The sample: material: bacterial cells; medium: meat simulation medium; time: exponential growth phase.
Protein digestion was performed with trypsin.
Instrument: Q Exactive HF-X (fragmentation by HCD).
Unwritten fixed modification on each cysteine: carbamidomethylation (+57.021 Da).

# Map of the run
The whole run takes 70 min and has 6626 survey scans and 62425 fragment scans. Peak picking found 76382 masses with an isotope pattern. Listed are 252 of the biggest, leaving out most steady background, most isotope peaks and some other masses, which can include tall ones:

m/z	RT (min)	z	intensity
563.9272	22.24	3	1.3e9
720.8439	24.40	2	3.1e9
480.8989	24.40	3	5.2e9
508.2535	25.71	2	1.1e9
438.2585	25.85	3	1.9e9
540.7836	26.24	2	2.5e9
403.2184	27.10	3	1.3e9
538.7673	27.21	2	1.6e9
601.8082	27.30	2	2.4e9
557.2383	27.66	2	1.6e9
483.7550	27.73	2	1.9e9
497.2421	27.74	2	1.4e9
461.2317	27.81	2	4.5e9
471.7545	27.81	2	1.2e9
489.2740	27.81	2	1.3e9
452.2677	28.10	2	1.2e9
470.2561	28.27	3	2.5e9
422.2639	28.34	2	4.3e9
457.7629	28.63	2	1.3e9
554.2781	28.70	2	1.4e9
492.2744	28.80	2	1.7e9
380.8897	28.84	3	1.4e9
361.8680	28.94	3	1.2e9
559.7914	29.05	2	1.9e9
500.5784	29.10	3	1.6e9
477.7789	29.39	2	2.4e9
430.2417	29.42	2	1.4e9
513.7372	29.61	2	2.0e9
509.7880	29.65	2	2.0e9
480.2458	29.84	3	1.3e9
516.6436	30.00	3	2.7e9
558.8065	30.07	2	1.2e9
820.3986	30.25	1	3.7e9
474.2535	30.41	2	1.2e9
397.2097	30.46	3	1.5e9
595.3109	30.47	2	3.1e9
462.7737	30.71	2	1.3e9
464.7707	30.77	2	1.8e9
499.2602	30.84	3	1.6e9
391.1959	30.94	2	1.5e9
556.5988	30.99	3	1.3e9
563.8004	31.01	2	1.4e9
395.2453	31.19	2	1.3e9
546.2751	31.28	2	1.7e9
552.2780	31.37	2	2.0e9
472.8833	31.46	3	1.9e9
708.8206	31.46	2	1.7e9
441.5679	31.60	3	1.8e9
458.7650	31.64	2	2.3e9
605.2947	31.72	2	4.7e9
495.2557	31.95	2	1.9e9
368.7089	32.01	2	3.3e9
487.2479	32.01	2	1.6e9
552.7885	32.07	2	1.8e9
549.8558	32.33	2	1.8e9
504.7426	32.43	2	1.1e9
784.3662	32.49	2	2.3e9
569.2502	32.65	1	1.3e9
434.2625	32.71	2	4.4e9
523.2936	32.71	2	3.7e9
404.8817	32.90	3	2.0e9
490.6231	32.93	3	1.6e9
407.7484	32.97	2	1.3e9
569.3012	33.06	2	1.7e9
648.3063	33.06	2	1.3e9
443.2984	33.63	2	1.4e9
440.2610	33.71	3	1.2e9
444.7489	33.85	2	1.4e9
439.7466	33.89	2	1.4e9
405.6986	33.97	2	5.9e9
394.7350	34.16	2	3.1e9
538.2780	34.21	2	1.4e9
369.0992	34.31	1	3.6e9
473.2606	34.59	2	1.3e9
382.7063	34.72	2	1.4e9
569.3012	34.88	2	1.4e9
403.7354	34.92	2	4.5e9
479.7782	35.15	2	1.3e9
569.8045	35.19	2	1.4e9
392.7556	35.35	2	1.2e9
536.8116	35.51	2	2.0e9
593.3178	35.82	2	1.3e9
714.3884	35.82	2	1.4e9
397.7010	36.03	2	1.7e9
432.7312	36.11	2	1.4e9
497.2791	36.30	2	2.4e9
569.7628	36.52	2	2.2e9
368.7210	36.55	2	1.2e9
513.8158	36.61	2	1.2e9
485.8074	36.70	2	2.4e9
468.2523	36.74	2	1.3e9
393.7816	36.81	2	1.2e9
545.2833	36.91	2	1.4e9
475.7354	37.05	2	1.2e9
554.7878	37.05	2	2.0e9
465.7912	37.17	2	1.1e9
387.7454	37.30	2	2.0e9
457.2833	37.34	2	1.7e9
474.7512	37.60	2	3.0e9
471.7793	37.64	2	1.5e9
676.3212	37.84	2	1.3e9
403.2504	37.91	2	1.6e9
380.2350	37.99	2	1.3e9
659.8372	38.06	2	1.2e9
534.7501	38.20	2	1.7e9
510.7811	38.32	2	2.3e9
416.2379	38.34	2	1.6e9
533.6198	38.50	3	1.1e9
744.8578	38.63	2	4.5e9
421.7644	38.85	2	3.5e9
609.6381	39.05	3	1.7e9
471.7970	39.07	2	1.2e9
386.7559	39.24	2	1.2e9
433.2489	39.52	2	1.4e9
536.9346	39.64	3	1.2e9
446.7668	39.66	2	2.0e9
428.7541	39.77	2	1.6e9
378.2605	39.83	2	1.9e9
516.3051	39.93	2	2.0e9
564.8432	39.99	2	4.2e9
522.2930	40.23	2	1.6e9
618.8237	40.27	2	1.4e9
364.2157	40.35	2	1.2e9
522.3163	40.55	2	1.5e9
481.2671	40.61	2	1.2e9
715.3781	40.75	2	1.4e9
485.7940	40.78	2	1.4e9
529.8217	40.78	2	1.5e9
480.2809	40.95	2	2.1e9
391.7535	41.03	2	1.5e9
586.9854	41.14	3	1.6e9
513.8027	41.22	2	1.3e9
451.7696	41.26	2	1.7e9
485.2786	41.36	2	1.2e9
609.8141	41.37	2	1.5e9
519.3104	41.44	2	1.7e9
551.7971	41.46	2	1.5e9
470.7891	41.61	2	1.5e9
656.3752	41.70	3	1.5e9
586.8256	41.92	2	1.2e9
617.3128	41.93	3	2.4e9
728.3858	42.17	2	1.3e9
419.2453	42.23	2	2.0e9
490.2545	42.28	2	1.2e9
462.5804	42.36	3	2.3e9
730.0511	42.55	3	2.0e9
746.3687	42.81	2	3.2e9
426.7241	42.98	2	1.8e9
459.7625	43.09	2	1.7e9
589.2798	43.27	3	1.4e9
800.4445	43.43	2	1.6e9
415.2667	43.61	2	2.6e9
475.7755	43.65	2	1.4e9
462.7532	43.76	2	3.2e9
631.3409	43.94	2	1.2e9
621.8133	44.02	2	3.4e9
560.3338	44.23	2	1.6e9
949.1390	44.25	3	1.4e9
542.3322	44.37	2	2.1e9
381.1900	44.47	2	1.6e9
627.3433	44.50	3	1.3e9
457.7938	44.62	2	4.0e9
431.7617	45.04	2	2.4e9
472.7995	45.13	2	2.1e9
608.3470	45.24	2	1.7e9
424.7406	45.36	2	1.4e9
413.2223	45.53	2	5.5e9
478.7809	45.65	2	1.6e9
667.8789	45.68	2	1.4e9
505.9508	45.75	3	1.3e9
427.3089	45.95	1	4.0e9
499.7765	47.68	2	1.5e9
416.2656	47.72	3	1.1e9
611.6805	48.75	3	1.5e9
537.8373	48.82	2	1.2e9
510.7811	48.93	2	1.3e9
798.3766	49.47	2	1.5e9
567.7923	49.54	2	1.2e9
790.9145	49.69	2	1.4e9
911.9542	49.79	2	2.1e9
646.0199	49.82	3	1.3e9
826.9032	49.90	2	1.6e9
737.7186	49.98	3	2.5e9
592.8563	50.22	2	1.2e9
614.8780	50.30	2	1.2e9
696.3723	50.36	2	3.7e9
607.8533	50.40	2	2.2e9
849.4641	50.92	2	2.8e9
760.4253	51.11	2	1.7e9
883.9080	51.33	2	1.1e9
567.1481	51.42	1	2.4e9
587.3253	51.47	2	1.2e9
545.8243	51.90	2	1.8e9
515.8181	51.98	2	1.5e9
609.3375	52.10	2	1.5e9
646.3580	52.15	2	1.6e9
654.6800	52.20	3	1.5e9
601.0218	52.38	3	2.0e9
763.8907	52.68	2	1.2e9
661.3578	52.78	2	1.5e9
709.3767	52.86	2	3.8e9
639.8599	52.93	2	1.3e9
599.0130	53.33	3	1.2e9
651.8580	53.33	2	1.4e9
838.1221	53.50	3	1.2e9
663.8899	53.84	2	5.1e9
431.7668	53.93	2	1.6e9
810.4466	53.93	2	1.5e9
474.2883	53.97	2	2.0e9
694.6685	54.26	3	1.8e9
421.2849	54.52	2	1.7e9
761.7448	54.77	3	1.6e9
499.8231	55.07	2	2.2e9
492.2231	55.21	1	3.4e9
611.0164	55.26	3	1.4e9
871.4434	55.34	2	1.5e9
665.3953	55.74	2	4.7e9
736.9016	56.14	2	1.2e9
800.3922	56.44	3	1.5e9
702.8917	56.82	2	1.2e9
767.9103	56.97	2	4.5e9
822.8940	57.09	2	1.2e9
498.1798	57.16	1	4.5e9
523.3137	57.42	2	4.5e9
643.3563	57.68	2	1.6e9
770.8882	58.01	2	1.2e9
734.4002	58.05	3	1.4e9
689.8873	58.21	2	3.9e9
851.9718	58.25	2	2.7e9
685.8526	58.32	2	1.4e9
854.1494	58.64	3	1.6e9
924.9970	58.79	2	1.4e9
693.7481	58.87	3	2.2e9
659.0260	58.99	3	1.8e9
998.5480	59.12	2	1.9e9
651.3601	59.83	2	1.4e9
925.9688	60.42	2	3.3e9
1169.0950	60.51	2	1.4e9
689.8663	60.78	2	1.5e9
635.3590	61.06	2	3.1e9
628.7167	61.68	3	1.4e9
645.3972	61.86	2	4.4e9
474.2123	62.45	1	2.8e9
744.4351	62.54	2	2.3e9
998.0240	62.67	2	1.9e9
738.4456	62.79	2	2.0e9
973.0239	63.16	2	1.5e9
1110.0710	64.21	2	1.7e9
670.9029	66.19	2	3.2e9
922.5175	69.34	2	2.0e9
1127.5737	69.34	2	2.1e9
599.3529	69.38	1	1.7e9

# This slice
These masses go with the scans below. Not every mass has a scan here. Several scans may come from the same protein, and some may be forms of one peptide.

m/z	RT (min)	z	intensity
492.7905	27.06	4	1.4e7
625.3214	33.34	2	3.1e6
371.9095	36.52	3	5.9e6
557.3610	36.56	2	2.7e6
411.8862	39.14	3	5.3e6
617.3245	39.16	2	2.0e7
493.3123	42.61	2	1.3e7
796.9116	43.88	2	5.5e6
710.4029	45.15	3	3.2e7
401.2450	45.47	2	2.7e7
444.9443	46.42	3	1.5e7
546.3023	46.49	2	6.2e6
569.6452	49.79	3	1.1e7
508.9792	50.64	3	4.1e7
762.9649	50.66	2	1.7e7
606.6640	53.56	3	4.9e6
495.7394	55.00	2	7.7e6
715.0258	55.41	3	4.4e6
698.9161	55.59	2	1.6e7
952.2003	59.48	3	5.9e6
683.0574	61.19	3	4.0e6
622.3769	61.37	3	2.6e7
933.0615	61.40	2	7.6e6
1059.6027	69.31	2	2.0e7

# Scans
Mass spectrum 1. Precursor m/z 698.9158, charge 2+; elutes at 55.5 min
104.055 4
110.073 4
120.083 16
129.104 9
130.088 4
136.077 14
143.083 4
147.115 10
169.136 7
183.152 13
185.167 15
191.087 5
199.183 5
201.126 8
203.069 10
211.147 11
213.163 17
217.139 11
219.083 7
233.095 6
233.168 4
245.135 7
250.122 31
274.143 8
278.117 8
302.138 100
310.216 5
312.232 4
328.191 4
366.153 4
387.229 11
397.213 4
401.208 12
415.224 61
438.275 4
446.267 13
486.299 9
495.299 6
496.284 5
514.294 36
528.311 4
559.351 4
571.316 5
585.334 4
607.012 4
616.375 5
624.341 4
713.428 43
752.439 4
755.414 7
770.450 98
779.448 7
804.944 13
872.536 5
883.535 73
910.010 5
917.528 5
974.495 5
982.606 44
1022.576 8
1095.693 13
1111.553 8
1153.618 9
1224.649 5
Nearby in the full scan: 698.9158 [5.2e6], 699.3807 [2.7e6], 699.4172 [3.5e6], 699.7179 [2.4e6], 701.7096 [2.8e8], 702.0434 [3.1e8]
Peak annotations:
| m/z | ion |
|---|---|
| 147.115 | y1 |
| 446.267 | y4 |
| 559.351 | y5 |
| 616.375 | y6 |
| 713.428 | y7 |
| 770.450 | y8 |
| 883.535 | y9 |
| 982.606 | y10 |
| 1095.693 | y11 |
| 203.069 | b2 |
| 302.138 | b3 |
| 415.224 | b4 |
| 514.294 | b5 |
| 129.104 | y1-H2O |
| 130.088 | y1-NH3 |
| 752.439 | y8-H2O |
| 397.213 | b4-H2O |
| 496.284 | b5-H2O |
| 274.143 | a3 |
| 387.229 | a4 |
| 486.299 | a5 |
| 185.167 | VI-CO internal |
| 213.163 | VI internal |
| 312.232 | VIV internal |
| 328.191 | DVI internal |
| 438.275 | PGLGL internal |
Best candidate: SDVIVIGPGLGLEK, probability 99%
Protein: ADP-dependent (S)-NAD(P)H-hydrate dehydratase (nnrD, A0AAW9K2G0)

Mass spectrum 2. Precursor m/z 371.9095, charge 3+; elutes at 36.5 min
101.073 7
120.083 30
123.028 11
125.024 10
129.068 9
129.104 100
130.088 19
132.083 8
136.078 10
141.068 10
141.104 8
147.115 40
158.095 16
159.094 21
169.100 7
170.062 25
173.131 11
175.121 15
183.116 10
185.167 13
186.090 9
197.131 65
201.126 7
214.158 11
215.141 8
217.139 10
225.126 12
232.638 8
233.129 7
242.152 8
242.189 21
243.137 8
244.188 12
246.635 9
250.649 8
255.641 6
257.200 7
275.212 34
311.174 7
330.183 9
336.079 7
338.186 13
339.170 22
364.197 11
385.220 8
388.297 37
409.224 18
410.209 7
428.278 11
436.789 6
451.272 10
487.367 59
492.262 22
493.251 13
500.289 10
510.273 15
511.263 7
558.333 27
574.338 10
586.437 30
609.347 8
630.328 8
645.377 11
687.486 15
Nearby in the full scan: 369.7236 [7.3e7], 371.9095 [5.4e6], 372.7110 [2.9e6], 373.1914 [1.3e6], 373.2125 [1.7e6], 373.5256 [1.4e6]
Peak annotations:
| m/z | ion |
|---|---|
| 147.115 | y1 |
| 275.212 | y2 |
| 388.297 | y3 |
| 487.367 | y4 |
| 244.188 | y4++ |
| 586.437 | y5 |
| 687.486 | y6 |
| 436.789 | y8++ |
| 242.152 | b2 |
| 129.104 | y1-H2O |
| 130.088 | y1-NH3 |
| 257.200 | y2-H2O |
| 428.278 | y8-NH3++ |
| 225.126 | b2-NH3 |
| 338.186 | b3-H2O |
| 339.170 | b3-NH3 |
| 409.224 | b4-H2O |
| 410.209 | b4-NH3 |
| 510.273 | b5-H2O |
| 511.263 | b5-NH3 |
| 609.347 | b6-H2O |
| 101.073 | a1 |
| 214.158 | a2 |
Best candidate: QLNATVVLKK, probability 99%
Protein: ADP-dependent (S)-NAD(P)H-hydrate dehydratase (nnrD, A0AAW9K2G0)

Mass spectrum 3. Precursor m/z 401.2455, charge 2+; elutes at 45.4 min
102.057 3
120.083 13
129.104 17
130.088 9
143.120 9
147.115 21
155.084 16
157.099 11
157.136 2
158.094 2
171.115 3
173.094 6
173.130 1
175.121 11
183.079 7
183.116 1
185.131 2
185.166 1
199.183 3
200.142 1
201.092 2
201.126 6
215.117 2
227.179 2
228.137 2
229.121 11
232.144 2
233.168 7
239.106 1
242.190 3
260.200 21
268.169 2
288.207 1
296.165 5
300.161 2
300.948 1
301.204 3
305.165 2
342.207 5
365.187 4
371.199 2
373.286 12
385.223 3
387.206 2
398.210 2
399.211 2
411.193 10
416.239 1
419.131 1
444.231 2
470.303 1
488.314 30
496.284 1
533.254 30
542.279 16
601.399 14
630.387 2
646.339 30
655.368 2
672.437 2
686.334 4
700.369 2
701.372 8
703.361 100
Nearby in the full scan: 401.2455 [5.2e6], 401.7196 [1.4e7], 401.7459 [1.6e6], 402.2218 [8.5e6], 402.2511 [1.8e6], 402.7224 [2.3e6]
Peak annotations:
| m/z | ion |
|---|---|
| 147.115 | y1 |
| 260.200 | y2 |
| 373.286 | y3 |
| 488.314 | y4 |
| 601.399 | y5 |
| 301.204 | y5++ |
| 672.437 | y6 |
| 201.092 | b2 |
| 655.368 | b6 |
| 129.104 | y1-H2O |
| 130.088 | y1-NH3 |
| 242.190 | y2-H2O |
| 470.303 | y4-H2O |
| 183.079 | b2-H2O |
| 296.165 | b3-H2O |
| 411.193 | b4-H2O |
| 102.057 | a1 |
| 173.094 | a2 |
| 300.161 | ALD internal |
| 342.207 | LDI internal |
Best candidate: EALDILK, probability 95%
Protein: ADP-dependent (S)-NAD(P)H-hydrate dehydratase (nnrD, A0AAW9K2G0)

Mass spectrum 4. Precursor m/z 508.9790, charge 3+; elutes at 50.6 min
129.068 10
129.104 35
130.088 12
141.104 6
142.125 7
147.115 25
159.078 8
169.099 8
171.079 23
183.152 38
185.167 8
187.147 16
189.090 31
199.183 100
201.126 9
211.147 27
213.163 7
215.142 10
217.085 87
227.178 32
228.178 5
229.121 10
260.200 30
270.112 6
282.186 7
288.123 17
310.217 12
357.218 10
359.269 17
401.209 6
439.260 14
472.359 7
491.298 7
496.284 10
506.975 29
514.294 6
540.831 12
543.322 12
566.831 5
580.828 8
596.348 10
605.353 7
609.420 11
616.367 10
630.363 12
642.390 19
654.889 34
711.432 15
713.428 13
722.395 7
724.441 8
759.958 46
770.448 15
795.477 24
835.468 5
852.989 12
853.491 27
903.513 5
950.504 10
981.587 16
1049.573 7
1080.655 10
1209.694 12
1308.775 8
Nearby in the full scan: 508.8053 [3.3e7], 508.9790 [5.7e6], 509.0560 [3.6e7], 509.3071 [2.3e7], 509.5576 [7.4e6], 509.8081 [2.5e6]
Relative to scan 1, this peptide measures about 128.10 Da heavier. Shared peaks include scan 1's y1, y7 and y8. Moved by the same mass: scan 1's b4 to 543.322 (b5 here), b5 to 642.390 (b6 here).
Peak annotations:
| m/z | ion |
|---|---|
| 147.115 | y1 |
| 713.428 | y7 |
| 357.218 | y7++ |
| 770.448 | y8 |
| 543.322 | b5 |
| 642.390 | b6 |
| 129.104 | y1-H2O |
| 130.088 | y1-NH3 |
| 795.477 | b8-NH3 |
Best candidate: KSDVIVIGPGLGLEK, probability 90%
Protein: ADP-dependent (S)-NAD(P)H-hydrate dehydratase (nnrD, A0AAW9K2G0)

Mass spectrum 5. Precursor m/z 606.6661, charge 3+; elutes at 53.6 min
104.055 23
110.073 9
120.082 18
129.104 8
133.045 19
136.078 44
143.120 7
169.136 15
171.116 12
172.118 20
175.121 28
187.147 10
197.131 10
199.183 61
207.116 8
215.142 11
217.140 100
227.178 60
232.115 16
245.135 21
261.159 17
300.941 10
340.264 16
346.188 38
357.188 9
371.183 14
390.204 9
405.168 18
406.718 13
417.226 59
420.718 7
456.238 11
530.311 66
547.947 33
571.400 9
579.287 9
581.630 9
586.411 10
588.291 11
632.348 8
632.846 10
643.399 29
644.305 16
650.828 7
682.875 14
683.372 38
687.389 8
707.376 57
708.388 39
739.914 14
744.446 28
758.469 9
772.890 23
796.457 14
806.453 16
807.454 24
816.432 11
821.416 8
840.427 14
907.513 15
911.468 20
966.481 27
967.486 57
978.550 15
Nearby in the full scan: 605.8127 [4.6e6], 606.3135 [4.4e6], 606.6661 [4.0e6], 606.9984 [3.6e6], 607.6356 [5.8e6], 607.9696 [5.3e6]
Peak annotations:
| m/z | ion |
|---|---|
| 175.121 | y1 |
| 346.188 | y3 |
| 417.226 | y4 |
| 530.311 | y5 |
| 643.399 | y6 |
| 744.446 | y7 |
| 907.513 | y8 |
| 978.550 | y9 |
| 807.454 | y14++ |
| 644.305 | b5 |
| 371.183 | b6++ |
| 840.427 | b7 |
| 420.718 | b7++ |
| 911.468 | b8 |
| 456.238 | b8++ |
| 588.291 | b10++ |
| 579.287 | b10-H2O++ |
| 104.055 | imm. M |
| 136.078 | imm. Y |
Best candidate: GM(ox)RPWPVAYTLLAGNR, probability 90%
Protein: Methionyl-tRNA formyltransferase (fmt, A0AAW9KB52)

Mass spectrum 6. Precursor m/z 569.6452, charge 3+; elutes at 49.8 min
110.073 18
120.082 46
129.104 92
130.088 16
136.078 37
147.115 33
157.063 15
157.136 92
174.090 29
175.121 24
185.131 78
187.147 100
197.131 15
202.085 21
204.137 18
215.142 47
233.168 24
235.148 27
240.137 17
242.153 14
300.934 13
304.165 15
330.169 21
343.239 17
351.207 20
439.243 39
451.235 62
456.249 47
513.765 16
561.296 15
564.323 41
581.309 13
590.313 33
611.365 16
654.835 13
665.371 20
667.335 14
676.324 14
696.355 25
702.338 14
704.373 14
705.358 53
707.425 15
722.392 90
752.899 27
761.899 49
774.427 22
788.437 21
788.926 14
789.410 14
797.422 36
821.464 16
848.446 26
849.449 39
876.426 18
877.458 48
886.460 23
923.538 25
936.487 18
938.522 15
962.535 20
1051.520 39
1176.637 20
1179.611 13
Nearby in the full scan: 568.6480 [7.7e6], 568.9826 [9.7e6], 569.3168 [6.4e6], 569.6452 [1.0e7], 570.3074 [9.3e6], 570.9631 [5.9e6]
Peak annotations:
| m/z | ion |
|---|---|
| 175.121 | y1 |
| 304.165 | y2 |
| 451.235 | y3 |
| 564.323 | y4 |
| 665.371 | y5 |
| 722.392 | y6 |
| 821.464 | y7 |
| 936.487 | y8 |
| 1051.520 | y9 |
| 1179.611 | y10 |
| 590.313 | y10++ |
| 654.835 | y11++ |
| 705.358 | y12++ |
| 761.899 | y13++ |
| 797.422 | y14++ |
| 185.131 | b2 |
| 886.460 | b8 |
| 704.373 | y6-H2O |
| 581.309 | y10-H2O++ |
| 696.355 | y12-H2O++ |
| 752.899 | y13-H2O++ |
| 157.136 | a2 |
| 187.147 | IT-CO internal |
| 197.131 | IT-H2O internal |
| 215.142 | IT internal |
| 120.082 | imm. F |
Best candidate: LAITEKDDVGTLFER, probability 99%
Protein: Methionyl-tRNA formyltransferase (fmt, A0AAW9KB52)

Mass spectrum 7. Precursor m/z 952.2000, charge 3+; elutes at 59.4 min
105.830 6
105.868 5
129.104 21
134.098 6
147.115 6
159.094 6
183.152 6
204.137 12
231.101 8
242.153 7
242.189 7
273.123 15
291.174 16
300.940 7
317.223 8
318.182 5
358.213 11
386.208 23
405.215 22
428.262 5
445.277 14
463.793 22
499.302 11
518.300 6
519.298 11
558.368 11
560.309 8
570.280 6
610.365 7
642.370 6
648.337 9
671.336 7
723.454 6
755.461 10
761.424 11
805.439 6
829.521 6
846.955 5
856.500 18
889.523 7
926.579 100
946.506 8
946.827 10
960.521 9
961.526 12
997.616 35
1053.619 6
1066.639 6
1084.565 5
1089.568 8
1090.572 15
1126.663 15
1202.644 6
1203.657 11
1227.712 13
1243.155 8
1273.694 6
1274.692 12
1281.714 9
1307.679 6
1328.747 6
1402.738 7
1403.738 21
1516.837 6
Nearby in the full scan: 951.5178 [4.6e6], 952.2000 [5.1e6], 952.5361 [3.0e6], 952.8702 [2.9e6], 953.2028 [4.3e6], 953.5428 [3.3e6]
Peak annotations:
| m/z | ion |
|---|---|
| 147.115 | y1 |
| 204.137 | y2 |
| 317.223 | y3 |
| 445.277 | y4 |
| 558.368 | y5 |
| 829.521 | y8 |
| 926.579 | y9 |
| 463.793 | y9++ |
| 997.616 | y10 |
| 1126.663 | y11 |
| 1227.712 | y12 |
| 1328.747 | y13 |
| 242.189 | b2 |
| 755.461 | b6 |
| 856.500 | b7 |
| 1066.639 | b9 |
| 129.104 | y1-H2O |
| 428.262 | y4-NH3 |
| 805.439 | b14-H2O++ |
| 231.101 | TE internal |
| 242.153 | IQ internal |
| 570.280 | PITEE internal |
| 610.365 | PGTIIQ internal |
| 671.336 | PITEET internal |
| 159.094 | imm. W |
Best candidate: LKLWDVTPITEETTTEAPGTIIQLGK, probability 99%
Protein: Methionyl-tRNA formyltransferase (fmt, A0AAW9KB52)
Probably co-isolated: ASNLIEALESQNLISGNK, 2+, precursor 951.02. Ions: b3 273.123, y3 318.182, b4 386.208, y4 405.215, y5 518.300, y9 960.521, y10 1089.568, y12 1273.694, y13 1402.738

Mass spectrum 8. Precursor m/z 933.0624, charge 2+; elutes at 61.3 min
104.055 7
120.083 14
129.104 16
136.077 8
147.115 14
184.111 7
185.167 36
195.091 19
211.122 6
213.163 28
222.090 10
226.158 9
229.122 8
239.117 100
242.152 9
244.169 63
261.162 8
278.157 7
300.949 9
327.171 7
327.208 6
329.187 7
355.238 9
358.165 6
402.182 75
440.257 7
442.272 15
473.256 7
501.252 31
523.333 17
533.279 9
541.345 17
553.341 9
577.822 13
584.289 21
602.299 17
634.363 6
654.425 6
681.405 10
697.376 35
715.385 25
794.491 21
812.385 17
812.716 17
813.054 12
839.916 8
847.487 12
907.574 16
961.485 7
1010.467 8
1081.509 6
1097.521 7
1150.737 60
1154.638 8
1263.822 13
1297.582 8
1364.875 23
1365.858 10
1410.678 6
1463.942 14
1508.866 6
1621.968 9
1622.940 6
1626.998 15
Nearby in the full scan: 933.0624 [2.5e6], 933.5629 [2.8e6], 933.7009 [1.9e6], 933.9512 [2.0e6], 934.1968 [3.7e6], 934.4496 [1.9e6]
Peak annotations:
| m/z | ion |
|---|---|
| 147.115 | y1 |
| 244.169 | y2 |
| 1150.737 | y10 |
| 1263.822 | y11 |
| 1364.875 | y12 |
| 1463.942 | y13 |
| 1626.998 | y14 |
| 239.117 | b2 |
| 402.182 | b3 |
| 501.252 | b4 |
| 602.299 | b5 |
| 715.385 | b6 |
| 1154.638 | b10 |
| 577.822 | b10++ |
| 634.363 | b11++ |
| 1508.866 | b13 |
| 1621.968 | b14 |
| 129.104 | y1-H2O |
| 226.158 | y2-H2O |
| 584.289 | b5-H2O |
| 697.376 | b6-H2O |
| 211.122 | a2 |
| 473.256 | a4 |
| 242.152 | QI internal |
| 327.171 | PTQ internal |
| 355.238 | QII internal |
| 440.257 | LPTQ internal |
| 553.341 | PTQII internal |
| 681.405 | PTQIIQ internal |
| 136.077 | imm. Y |
Best candidate: THYVTLPTQIIQLIPK, probability 99%
Protein: ADP-dependent (S)-NAD(P)H-hydrate dehydratase (nnrD, A0AAW9K2G0)

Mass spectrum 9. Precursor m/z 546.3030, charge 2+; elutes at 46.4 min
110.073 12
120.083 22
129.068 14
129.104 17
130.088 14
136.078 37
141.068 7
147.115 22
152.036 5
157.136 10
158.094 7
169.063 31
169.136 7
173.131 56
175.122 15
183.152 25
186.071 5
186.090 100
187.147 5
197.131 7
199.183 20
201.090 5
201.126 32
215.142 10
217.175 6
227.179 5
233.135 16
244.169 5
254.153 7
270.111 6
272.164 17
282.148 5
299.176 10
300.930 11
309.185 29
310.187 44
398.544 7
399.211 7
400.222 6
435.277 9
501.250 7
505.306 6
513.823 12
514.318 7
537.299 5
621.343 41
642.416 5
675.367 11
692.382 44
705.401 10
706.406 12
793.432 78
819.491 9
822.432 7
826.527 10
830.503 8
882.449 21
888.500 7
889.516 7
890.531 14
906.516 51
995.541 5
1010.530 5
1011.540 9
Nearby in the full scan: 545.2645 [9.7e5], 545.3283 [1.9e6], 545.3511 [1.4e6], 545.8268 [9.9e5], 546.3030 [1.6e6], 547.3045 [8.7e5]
Peak annotations:
| m/z | ion |
|---|---|
| 175.122 | y1 |
| 435.277 | y3 |
| 621.343 | y5 |
| 692.382 | y6 |
| 793.432 | y7 |
| 906.516 | y8 |
| 186.090 | b2 |
| 299.176 | b3 |
| 400.222 | b4 |
| 888.500 | y8-H2O |
| 169.063 | b2-NH3 |
| 282.148 | b3-NH3 |
| 158.094 | a2 |
| 537.299 | precursor-H2O++ |
| 129.068 | AG internal |
| 187.147 | LT-CO internal |
| 197.131 | LT-H2O internal |
| 215.142 | LT internal |
| 120.083 | imm. F |
Best candidate: GQLTAGEFLR, probability 99%
Protein: Methionyl-tRNA formyltransferase (fmt, A0AAW9KB52)

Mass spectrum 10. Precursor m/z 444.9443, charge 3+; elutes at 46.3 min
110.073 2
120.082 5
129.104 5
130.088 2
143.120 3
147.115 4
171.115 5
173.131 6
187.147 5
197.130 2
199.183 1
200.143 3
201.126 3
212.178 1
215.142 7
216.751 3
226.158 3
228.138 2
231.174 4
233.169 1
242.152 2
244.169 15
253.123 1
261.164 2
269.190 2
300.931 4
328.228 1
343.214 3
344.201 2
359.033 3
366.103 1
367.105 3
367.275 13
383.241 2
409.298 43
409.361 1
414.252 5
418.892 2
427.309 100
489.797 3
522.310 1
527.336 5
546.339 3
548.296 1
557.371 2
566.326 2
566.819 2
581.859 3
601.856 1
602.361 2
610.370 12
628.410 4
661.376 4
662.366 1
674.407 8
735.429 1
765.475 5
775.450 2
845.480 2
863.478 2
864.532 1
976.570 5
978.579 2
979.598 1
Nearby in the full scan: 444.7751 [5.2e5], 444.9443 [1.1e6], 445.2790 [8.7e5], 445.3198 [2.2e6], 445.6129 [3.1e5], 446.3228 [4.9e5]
Peak annotations:
| m/z | ion |
|---|---|
| 147.115 | y1 |
| 244.169 | y2 |
| 557.371 | y5 |
| 628.410 | y6 |
| 765.475 | y7 |
| 383.241 | y7++ |
| 864.532 | y8 |
| 978.579 | y9 |
| 489.797 | y9++ |
| 546.339 | y10++ |
| 581.859 | y11++ |
| 610.370 | y12++ |
| 171.115 | b2 |
| 242.152 | b3 |
| 863.478 | b9 |
| 976.570 | b10 |
| 129.104 | y1-H2O |
| 130.088 | y1-NH3 |
| 226.158 | y2-H2O |
| 601.856 | y12-NH3++ |
| 344.201 | b7-H2O++ |
| 845.480 | b9-H2O |
| 143.120 | a2 |
| 110.073 | imm. H |
| 602.361 | y12-NH3++ iso1 |
Best candidate: LGAINVHASLLPK, probability 99%
Protein: Methionyl-tRNA formyltransferase (fmt, A0AAW9KB52)

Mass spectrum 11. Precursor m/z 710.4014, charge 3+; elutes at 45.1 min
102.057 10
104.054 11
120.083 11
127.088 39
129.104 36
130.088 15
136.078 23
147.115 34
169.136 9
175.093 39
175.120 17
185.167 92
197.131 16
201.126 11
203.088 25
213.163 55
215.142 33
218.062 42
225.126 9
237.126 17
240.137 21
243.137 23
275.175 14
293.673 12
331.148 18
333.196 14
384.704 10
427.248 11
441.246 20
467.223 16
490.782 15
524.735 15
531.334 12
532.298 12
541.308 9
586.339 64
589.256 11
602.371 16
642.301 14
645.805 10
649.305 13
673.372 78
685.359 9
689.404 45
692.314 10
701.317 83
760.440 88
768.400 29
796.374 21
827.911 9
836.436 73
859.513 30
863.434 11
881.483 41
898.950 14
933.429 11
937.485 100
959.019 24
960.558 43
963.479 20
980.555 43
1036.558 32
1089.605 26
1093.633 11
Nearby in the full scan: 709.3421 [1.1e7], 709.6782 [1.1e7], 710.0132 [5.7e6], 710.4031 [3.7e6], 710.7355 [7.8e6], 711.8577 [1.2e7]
Peak annotations:
| m/z | ion |
|---|---|
| 175.120 | y1 |
| 586.339 | y5 |
| 293.673 | y5++ |
| 673.372 | y6 |
| 836.436 | y7 |
| 937.485 | y8 |
| 1036.558 | y9 |
| 959.019 | y17++ |
| 213.163 | b2 |
| 980.555 | b9 |
| 490.782 | b9++ |
| 1093.633 | b10 |
| 185.167 | a2 |
| 102.057 | imm. E |
| 136.078 | imm. Y |
Best candidate: IVPVKQDEALVTYSPNISR, probability 90%
Protein: Methionyl-tRNA formyltransferase (fmt, A0AAW9KB52)

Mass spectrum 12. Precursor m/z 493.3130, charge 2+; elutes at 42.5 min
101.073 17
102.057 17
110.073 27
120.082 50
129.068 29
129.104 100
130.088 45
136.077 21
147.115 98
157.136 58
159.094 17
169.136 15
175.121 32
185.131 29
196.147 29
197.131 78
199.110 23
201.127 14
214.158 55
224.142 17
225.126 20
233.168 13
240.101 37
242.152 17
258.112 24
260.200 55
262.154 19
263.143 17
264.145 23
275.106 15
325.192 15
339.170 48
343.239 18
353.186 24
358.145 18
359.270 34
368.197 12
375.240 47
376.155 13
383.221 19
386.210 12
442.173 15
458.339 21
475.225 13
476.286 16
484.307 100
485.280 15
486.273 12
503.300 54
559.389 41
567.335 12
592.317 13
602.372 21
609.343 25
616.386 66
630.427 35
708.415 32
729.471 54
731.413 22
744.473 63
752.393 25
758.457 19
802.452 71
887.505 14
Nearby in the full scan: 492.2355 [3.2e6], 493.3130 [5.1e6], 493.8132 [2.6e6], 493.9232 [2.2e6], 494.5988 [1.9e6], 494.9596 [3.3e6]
Relative to scan 2, the neutral mass is about 128.10 Da lighter. The peaks in common include scan 2's b2 and y1. Moved by the same mass: scan 2's y3 to 260.200 (y2 here), y4 to 359.270 (y3 here), y5 to 458.339 (y4 here), y6 to 559.389 (y5 here).
Peak annotations:
| m/z | ion |
|---|---|
| 147.115 | y1 |
| 260.200 | y2 |
| 359.270 | y3 |
| 458.339 | y4 |
| 559.389 | y5 |
| 630.427 | y6 |
| 744.473 | y7 |
| 242.152 | b2 |
| 129.104 | y1-H2O |
| 130.088 | y1-NH3 |
| 224.142 | b2-H2O |
| 225.126 | b2-NH3 |
| 339.170 | b3-NH3 |
| 609.343 | b6-H2O |
| 708.415 | b7-H2O |
| 101.073 | a1 |
| 214.158 | a2 |
| 484.307 | precursor-H2O++ |
| 386.210 | NATV internal |
Best candidate: QLNATVVLK, probability 99%
Protein: ADP-dependent (S)-NAD(P)H-hydrate dehydratase (nnrD, A0AAW9K2G0)

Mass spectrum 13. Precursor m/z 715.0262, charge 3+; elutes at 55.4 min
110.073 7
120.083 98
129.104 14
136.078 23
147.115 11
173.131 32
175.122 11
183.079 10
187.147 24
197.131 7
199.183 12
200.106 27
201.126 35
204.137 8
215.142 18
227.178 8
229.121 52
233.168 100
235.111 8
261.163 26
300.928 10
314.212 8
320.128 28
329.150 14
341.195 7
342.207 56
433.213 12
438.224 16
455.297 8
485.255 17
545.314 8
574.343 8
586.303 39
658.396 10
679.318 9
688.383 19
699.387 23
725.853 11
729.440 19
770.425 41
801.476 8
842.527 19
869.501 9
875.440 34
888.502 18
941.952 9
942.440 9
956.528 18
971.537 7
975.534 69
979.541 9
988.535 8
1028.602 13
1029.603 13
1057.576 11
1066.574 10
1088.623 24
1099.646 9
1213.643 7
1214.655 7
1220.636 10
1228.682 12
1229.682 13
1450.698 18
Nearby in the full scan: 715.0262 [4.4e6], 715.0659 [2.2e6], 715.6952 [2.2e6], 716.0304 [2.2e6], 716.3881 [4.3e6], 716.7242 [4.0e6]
Peak annotations: no ion series assigned
Best candidate: unidentified

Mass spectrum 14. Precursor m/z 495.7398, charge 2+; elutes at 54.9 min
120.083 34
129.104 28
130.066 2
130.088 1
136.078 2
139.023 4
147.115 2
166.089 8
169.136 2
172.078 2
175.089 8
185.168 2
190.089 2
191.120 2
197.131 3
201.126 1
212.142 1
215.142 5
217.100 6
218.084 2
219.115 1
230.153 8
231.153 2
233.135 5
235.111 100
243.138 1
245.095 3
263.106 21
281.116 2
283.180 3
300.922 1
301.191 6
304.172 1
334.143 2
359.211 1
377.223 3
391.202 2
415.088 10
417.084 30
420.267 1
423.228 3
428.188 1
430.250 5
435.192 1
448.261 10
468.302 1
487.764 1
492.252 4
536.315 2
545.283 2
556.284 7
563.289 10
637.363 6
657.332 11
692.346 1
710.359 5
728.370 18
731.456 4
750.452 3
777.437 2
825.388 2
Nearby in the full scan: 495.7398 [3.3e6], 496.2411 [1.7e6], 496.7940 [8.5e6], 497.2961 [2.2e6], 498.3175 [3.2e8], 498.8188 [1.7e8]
Peak annotations:
| m/z | ion |
|---|---|
| 166.089 | y1 |
| 281.116 | y2 |
| 428.188 | y3 |
| 556.284 | y4 |
| 657.332 | y5 |
| 728.370 | y6 |
| 263.106 | b2 |
| 334.143 | b3 |
| 435.192 | b4 |
| 563.289 | b5 |
| 710.359 | b6 |
| 825.388 | b7 |
| 245.095 | b2-H2O |
| 545.283 | b5-H2O |
| 692.346 | b6-H2O |
| 235.111 | a2 |
| 191.120 | FA-CO internal |
| 212.142 | TK-H2O internal |
| 219.115 | FA internal |
| 230.153 | TK internal |
| 283.180 | ATK-H2O internal |
| 301.191 | ATK internal |
| 359.211 | TKF-H2O internal |
| 377.223 | TKF internal |
| 391.202 | KFD internal |
| 448.261 | FATK internal |
| 492.252 | TKFD internal |
| 120.083 | imm. F |
Best candidate: DFATKFDF, probability 99%
Protein: ADP-dependent (S)-NAD(P)H-hydrate dehydratase (nnrD, A0AAW9K2G0)

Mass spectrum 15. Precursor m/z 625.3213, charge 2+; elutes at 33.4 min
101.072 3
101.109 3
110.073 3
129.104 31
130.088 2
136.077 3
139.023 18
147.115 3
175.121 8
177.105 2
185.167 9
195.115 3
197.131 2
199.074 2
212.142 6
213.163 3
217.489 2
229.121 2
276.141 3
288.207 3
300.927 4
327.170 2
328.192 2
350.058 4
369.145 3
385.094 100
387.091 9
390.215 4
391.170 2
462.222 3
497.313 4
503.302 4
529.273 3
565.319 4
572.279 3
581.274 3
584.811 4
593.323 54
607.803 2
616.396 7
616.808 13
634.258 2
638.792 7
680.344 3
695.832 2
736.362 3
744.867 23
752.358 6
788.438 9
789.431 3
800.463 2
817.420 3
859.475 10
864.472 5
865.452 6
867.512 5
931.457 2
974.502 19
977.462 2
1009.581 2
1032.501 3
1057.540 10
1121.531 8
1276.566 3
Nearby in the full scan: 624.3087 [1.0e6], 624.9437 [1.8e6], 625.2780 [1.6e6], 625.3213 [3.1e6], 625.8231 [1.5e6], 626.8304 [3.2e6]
Peak annotations:
| m/z | ion |
|---|---|
| 175.121 | y1 |
| 390.215 | y3 |
| 503.302 | y4 |
| 788.438 | y7 |
| 859.475 | y8 |
| 974.502 | y9 |
| 1121.531 | y10 |
| 276.141 | b2 |
| 391.170 | b3 |
| 634.258 | b6 |
| 1057.540 | y10-CH4SO |
| 212.142 | b2-CH4SO |
| 327.170 | b3-CH4SO |
| 101.109 | a1 |
| 593.323 | precursor-CH4SO++ |
| 616.808 | precursor-NH3++ |
| 101.072 | imm. Q |
Best candidate: KM(ox)DAGDILSQR, probability 99%
Protein: Methionyl-tRNA formyltransferase (fmt, A0AAW9KB52)

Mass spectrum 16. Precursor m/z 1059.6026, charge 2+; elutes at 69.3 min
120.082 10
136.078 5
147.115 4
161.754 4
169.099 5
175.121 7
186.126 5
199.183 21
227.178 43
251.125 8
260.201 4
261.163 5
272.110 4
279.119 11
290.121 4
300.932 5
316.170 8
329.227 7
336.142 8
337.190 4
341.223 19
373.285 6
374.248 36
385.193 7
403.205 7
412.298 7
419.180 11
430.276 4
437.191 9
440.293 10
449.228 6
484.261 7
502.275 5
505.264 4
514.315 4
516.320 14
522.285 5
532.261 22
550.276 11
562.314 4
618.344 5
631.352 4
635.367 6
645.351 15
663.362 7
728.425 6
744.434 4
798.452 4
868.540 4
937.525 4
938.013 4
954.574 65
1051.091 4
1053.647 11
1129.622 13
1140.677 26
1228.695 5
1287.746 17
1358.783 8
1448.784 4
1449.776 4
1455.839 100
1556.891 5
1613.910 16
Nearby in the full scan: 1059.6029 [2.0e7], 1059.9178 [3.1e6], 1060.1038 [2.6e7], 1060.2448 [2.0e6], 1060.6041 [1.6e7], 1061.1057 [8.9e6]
Peak annotations:
| m/z | ion |
|---|---|
| 175.121 | y1 |
| 516.320 | y4 |
| 631.352 | y5 |
| 744.434 | y6 |
| 954.574 | y8 |
| 1053.647 | y9 |
| 1140.677 | y10 |
| 1287.746 | y11 |
| 1358.783 | y12 |
| 1455.839 | y13 |
| 728.425 | y13++ |
| 1556.891 | y14 |
| 1613.910 | y15 |
| 227.178 | b2 |
| 374.248 | b3 |
| 562.314 | b5 |
| 663.362 | b6 |
| 635.367 | y11-H2O++ |
| 798.452 | y15-H2O++ |
| 645.351 | b6-H2O |
| 199.183 | a2 |
| 1051.091 | precursor-NH3++ |
| 169.099 | PA internal |
| 251.125 | FM-CO internal |
| 261.163 | IF internal |
| 272.110 | MGT-H2O internal |
| 279.119 | FM internal |
| 290.121 | MGT internal |
| 316.170 | PAF internal |
| 336.142 | FMG internal |
| 403.205 | PAFS internal |
| 437.191 | FMGT internal |
| 449.228 | IFMG internal |
| 502.275 | PAFSV internal |
| 120.082 | imm. F |
Best candidate: IIFMGTPAFSVPILDELVR, probability 99%
Protein: Methionyl-tRNA formyltransferase (fmt, A0AAW9KB52)

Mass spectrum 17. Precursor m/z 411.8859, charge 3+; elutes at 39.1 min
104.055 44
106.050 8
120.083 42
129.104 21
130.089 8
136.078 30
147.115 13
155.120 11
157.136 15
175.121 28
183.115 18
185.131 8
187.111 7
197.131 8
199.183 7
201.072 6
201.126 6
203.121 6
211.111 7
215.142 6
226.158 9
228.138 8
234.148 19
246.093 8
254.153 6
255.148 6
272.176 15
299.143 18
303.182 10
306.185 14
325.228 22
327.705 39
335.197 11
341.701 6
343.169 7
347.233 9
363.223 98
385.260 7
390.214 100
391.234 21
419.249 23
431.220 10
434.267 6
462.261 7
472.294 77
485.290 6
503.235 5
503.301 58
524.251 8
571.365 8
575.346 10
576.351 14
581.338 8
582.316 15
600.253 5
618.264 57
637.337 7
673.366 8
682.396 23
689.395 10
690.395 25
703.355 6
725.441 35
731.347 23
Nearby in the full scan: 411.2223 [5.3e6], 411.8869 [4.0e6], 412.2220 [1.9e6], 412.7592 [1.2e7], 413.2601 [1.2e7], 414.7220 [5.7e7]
Compared with scan 15, this peptide measures about 15.99 Da lighter. Shared peaks include that scan's y1, y3 and y4. Shifted by that mass: scan 15's b6 to 618.264.
Peak annotations:
| m/z | ion |
|---|---|
| 175.121 | y1 |
| 303.182 | y2 |
| 390.214 | y3 |
| 503.301 | y4 |
| 503.235 | b5 |
| 618.264 | b6 |
| 731.347 | b7 |
| 485.290 | y4-H2O |
| 600.253 | b6-H2O |
| 703.355 | a7 |
| 104.055 | imm. M |
Best candidate: KMDAGDILSQR, probability 99%
Protein: Methionyl-tRNA formyltransferase (fmt, A0AAW9KB52)

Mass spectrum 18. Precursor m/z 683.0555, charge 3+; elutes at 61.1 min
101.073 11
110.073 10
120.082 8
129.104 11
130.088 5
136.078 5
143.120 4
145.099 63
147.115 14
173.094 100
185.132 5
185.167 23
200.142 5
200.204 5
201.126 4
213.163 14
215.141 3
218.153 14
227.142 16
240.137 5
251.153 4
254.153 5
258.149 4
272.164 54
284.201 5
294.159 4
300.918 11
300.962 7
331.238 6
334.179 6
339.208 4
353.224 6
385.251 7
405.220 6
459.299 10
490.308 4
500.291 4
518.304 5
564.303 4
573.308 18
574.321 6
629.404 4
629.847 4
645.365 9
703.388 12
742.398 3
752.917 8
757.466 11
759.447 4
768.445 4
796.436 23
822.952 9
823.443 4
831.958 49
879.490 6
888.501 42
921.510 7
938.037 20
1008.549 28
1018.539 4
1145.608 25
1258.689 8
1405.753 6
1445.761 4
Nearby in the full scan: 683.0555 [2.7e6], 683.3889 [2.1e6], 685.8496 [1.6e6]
Peak annotations:
| m/z | ion |
|---|---|
| 147.115 | y1 |
| 218.153 | y2 |
| 331.238 | y3 |
| 459.299 | y4 |
| 574.321 | y5 |
| 645.365 | y6 |
| 921.510 | y8 |
| 1008.549 | y9 |
| 1145.608 | y10 |
| 573.308 | y10++ |
| 1258.689 | y11 |
| 629.847 | y11++ |
| 1405.753 | y12 |
| 703.388 | y12++ |
| 752.917 | y13++ |
| 796.436 | y14++ |
| 831.958 | y15++ |
| 888.501 | y16++ |
| 938.037 | y17++ |
| 173.094 | b2 |
| 272.164 | b3 |
| 385.251 | b4 |
| 129.104 | y1-H2O |
| 130.088 | y1-NH3 |
| 200.142 | y2-H2O |
| 201.126 | y2-NH3 |
| 564.303 | y10-H2O++ |
| 822.952 | y15-H2O++ |
| 823.443 | y15-NH3++ |
| 879.490 | y16-H2O++ |
| 254.153 | b3-H2O |
| 145.099 | a2 |
| 185.132 | LA internal |
| 185.167 | VL-CO internal |
| 213.163 | VL internal |
| 240.137 | ASV-H2O internal |
| 251.153 | LH internal |
| 258.149 | ASV internal |
| 284.201 | AVL internal |
| 334.179 | SVF internal |
| 405.220 | ASVF internal |
| 101.073 | imm. Q |
| 110.073 | imm. H |
| 120.082 | imm. F |
| 136.078 | imm. Y |
Best candidate: TAVLASVFLHSYIADQLAK, probability 99%
Protein: ADP-dependent (S)-NAD(P)H-hydrate dehydratase (nnrD, A0AAW9K2G0)

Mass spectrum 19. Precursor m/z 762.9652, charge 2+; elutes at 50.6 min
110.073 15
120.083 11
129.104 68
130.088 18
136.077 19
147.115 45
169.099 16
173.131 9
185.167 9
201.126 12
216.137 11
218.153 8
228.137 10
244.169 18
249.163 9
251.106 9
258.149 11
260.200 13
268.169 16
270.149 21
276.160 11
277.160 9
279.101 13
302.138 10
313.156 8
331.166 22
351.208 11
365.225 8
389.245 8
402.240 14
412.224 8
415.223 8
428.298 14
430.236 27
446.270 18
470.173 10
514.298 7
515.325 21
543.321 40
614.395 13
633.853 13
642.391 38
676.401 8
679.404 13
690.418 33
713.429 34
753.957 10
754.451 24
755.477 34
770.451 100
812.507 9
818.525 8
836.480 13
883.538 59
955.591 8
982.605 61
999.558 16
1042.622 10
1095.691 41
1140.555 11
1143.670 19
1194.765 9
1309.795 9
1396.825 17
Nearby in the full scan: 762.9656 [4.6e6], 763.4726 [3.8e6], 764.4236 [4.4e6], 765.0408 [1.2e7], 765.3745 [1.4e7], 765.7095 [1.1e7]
The same neutral mass as scan 4, at another charge and at about the same time. Shared peaks include scan 4's b5, b6, y1, y7 and y8.
Peak annotations:
| m/z | ion |
|---|---|
| 147.115 | y1 |
| 276.160 | y2 |
| 389.245 | y3 |
| 713.429 | y7 |
| 770.451 | y8 |
| 883.538 | y9 |
| 982.605 | y10 |
| 1095.691 | y11 |
| 1194.765 | y12 |
| 1309.795 | y13 |
| 1396.825 | y14 |
| 216.137 | b2 |
| 331.166 | b3 |
| 430.236 | b4 |
| 543.321 | b5 |
| 642.391 | b6 |
| 755.477 | b7 |
| 812.507 | b8 |
| 129.104 | y1-H2O |
| 130.088 | y1-NH3 |
| 258.149 | y2-H2O |
| 313.156 | b3-H2O |
| 412.224 | b4-H2O |
| 446.270 | b9-H2O++ |
| 402.240 | a4 |
| 515.325 | a5 |
| 614.395 | a6 |
| 753.957 | precursor-H2O++ |
| 754.451 | precursor-NH3++ |
| 228.137 | GLG internal |
| 268.169 | IGP internal |
| 302.138 | SDV internal |
| 415.223 | SDVI internal |
Best candidate: KSDVIVIGPGLGLEK, probability 99%
Protein: ADP-dependent (S)-NAD(P)H-hydrate dehydratase (nnrD, A0AAW9K2G0)

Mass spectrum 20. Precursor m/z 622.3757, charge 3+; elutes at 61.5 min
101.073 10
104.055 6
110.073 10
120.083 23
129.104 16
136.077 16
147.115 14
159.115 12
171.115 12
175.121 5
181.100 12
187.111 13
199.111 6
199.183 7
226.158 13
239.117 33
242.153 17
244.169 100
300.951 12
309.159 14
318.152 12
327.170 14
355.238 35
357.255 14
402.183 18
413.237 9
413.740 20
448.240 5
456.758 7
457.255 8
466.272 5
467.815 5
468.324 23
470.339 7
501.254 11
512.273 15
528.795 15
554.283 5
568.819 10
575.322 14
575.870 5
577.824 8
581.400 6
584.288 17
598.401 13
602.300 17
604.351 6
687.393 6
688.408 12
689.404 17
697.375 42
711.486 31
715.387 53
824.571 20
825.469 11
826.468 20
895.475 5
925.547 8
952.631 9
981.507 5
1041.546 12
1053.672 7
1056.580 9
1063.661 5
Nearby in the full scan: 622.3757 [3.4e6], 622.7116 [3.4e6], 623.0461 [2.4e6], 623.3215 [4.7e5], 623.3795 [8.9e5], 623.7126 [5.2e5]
Same neutral mass as scan 8, at another charge and at about the same time. The peaks in common include that scan's b2, b3, b4, b5, b6, b10++, y1 and y2.
Peak annotations:
| m/z | ion |
|---|---|
| 147.115 | y1 |
| 244.169 | y2 |
| 357.255 | y3 |
| 470.339 | y4 |
| 598.401 | y5 |
| 711.486 | y6 |
| 824.571 | y7 |
| 952.631 | y8 |
| 1053.672 | y9 |
| 575.870 | y10++ |
| 239.117 | b2 |
| 402.183 | b3 |
| 501.254 | b4 |
| 602.300 | b5 |
| 715.387 | b6 |
| 1041.546 | b9 |
| 577.824 | b10++ |
| 129.104 | y1-H2O |
| 226.158 | y2-H2O |
| 584.288 | b5-H2O |
| 697.375 | b6-H2O |
| 895.475 | b8-H2O |
| 448.240 | b8-H2O++ |
| 512.273 | b9-H2O++ |
| 568.819 | b10-H2O++ |
| 687.393 | a6 |
| 171.115 | PT-CO internal |
| 181.100 | PT-H2O internal |
| 199.111 | PT internal |
| 242.153 | QI internal |
| 309.159 | PTQ-H2O internal |
| 327.170 | PTQ internal |
| 355.238 | QII internal |
| 468.324 | IIQL internal |
| 101.073 | imm. Q |
| 110.073 | imm. H |
| 136.077 | imm. Y |
Best candidate: THYVTLPTQIIQLIPK, probability 99%
Protein: ADP-dependent (S)-NAD(P)H-hydrate dehydratase (nnrD, A0AAW9K2G0)

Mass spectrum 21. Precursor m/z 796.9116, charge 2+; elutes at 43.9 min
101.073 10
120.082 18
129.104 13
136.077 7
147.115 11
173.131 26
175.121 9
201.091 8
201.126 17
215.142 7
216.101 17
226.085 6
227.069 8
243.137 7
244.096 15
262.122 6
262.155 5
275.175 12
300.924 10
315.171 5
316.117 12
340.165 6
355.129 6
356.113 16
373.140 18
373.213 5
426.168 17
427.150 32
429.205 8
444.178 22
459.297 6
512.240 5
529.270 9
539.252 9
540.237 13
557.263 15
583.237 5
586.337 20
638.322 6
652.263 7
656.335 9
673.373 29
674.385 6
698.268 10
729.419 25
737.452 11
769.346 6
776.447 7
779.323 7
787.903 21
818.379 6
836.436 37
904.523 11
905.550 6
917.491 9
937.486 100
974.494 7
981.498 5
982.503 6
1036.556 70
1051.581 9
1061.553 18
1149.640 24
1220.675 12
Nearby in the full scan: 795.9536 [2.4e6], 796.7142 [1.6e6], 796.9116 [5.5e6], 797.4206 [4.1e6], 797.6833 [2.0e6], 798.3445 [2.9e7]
Relative to scan 11, this peptide measures about 536.37 Da lighter. Recurring here: scan 11's y1, y5, y6, y7, y8 and y9. Shifted by that mass: scan 11's b9 to 444.178 (b4 here), b10 to 557.263 (b5 here).
Peak annotations:
| m/z | ion |
|---|---|
| 175.121 | y1 |
| 262.155 | y2 |
| 586.337 | y5 |
| 673.373 | y6 |
| 836.436 | y7 |
| 937.486 | y8 |
| 1036.556 | y9 |
| 1149.640 | y10 |
| 1220.675 | y11 |
| 244.096 | b2 |
| 373.140 | b3 |
| 444.178 | b4 |
| 557.263 | b5 |
| 656.335 | b6 |
| 226.085 | b2-H2O |
| 227.069 | b2-NH3 |
| 355.129 | b3-H2O |
| 356.113 | b3-NH3 |
| 426.168 | b4-H2O |
| 427.150 | b4-NH3 |
| 539.252 | b5-H2O |
| 540.237 | b5-NH3 |
| 638.322 | b6-H2O |
| 101.073 | a1 |
| 216.101 | a2 |
| 529.270 | a5 |
| 787.903 | precursor-H2O++ |
| 173.131 | VT-CO internal |
| 201.091 | EA internal |
| 201.126 | VT internal |
| 315.171 | NIS internal |
| 316.117 | DEA internal |
| 429.205 | DEAL internal |
| 136.077 | imm. Y |
Best candidate: QDEALVTYSPNISR, probability 99%
Protein: Methionyl-tRNA formyltransferase (fmt, A0AAW9KB52)

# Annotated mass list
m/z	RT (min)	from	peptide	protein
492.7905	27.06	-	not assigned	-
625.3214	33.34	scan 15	KM(ox)DAGDILSQR	fmt
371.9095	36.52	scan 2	QLNATVVLKK	nnrD
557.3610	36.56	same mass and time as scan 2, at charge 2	QLNATVVLKK	nnrD
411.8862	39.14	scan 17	KMDAGDILSQR	fmt
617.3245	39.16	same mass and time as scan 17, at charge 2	KMDAGDILSQR	fmt
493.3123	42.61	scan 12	QLNATVVLK	nnrD
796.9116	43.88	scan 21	QDEALVTYSPNISR	fmt
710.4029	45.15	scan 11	IVPVKQDEALVTYSPNISR	fmt
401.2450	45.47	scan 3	EALDILK	nnrD
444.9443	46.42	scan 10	LGAINVHASLLPK	fmt
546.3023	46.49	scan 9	GQLTAGEFLR	fmt
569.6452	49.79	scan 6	LAITEKDDVGTLFER	fmt
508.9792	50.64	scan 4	KSDVIVIGPGLGLEK	nnrD
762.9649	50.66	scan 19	KSDVIVIGPGLGLEK	nnrD
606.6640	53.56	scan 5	GM(ox)RPWPVAYTLLAGNR	fmt
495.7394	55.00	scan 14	DFATKFDF	nnrD
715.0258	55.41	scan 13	not assigned	-
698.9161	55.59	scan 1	SDVIVIGPGLGLEK	nnrD
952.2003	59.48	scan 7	LKLWDVTPITEETTTEAPGTIIQLGK	fmt
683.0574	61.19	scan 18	TAVLASVFLHSYIADQLAK	nnrD
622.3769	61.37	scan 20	THYVTLPTQIIQLIPK	nnrD
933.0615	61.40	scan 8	THYVTLPTQIIQLIPK	nnrD
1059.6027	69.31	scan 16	IIFMGTPAFSVPILDELVR	fmt

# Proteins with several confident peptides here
- Scans 1, 2, 3, 4, 8, 12, 14, 18, 19 and 20: 8 peptides of ADP-dependent (S)-NAD(P)H-hydrate dehydratase (nnrD, A0AAW9K2G0). These scans cover residues 92-113, 178-187, 233-267 and 271-278 of its 278 residues.
- Scans 5, 6, 7, 9, 10, 11, 15, 16, 17 and 21: 9 peptides of Methionyl-tRNA formyltransferase (fmt, A0AAW9KB52). These scans cover residues 4-22, 102-114, 142-152, 154-168, 189-207, 227-268 and 292-301 of its 317 residues.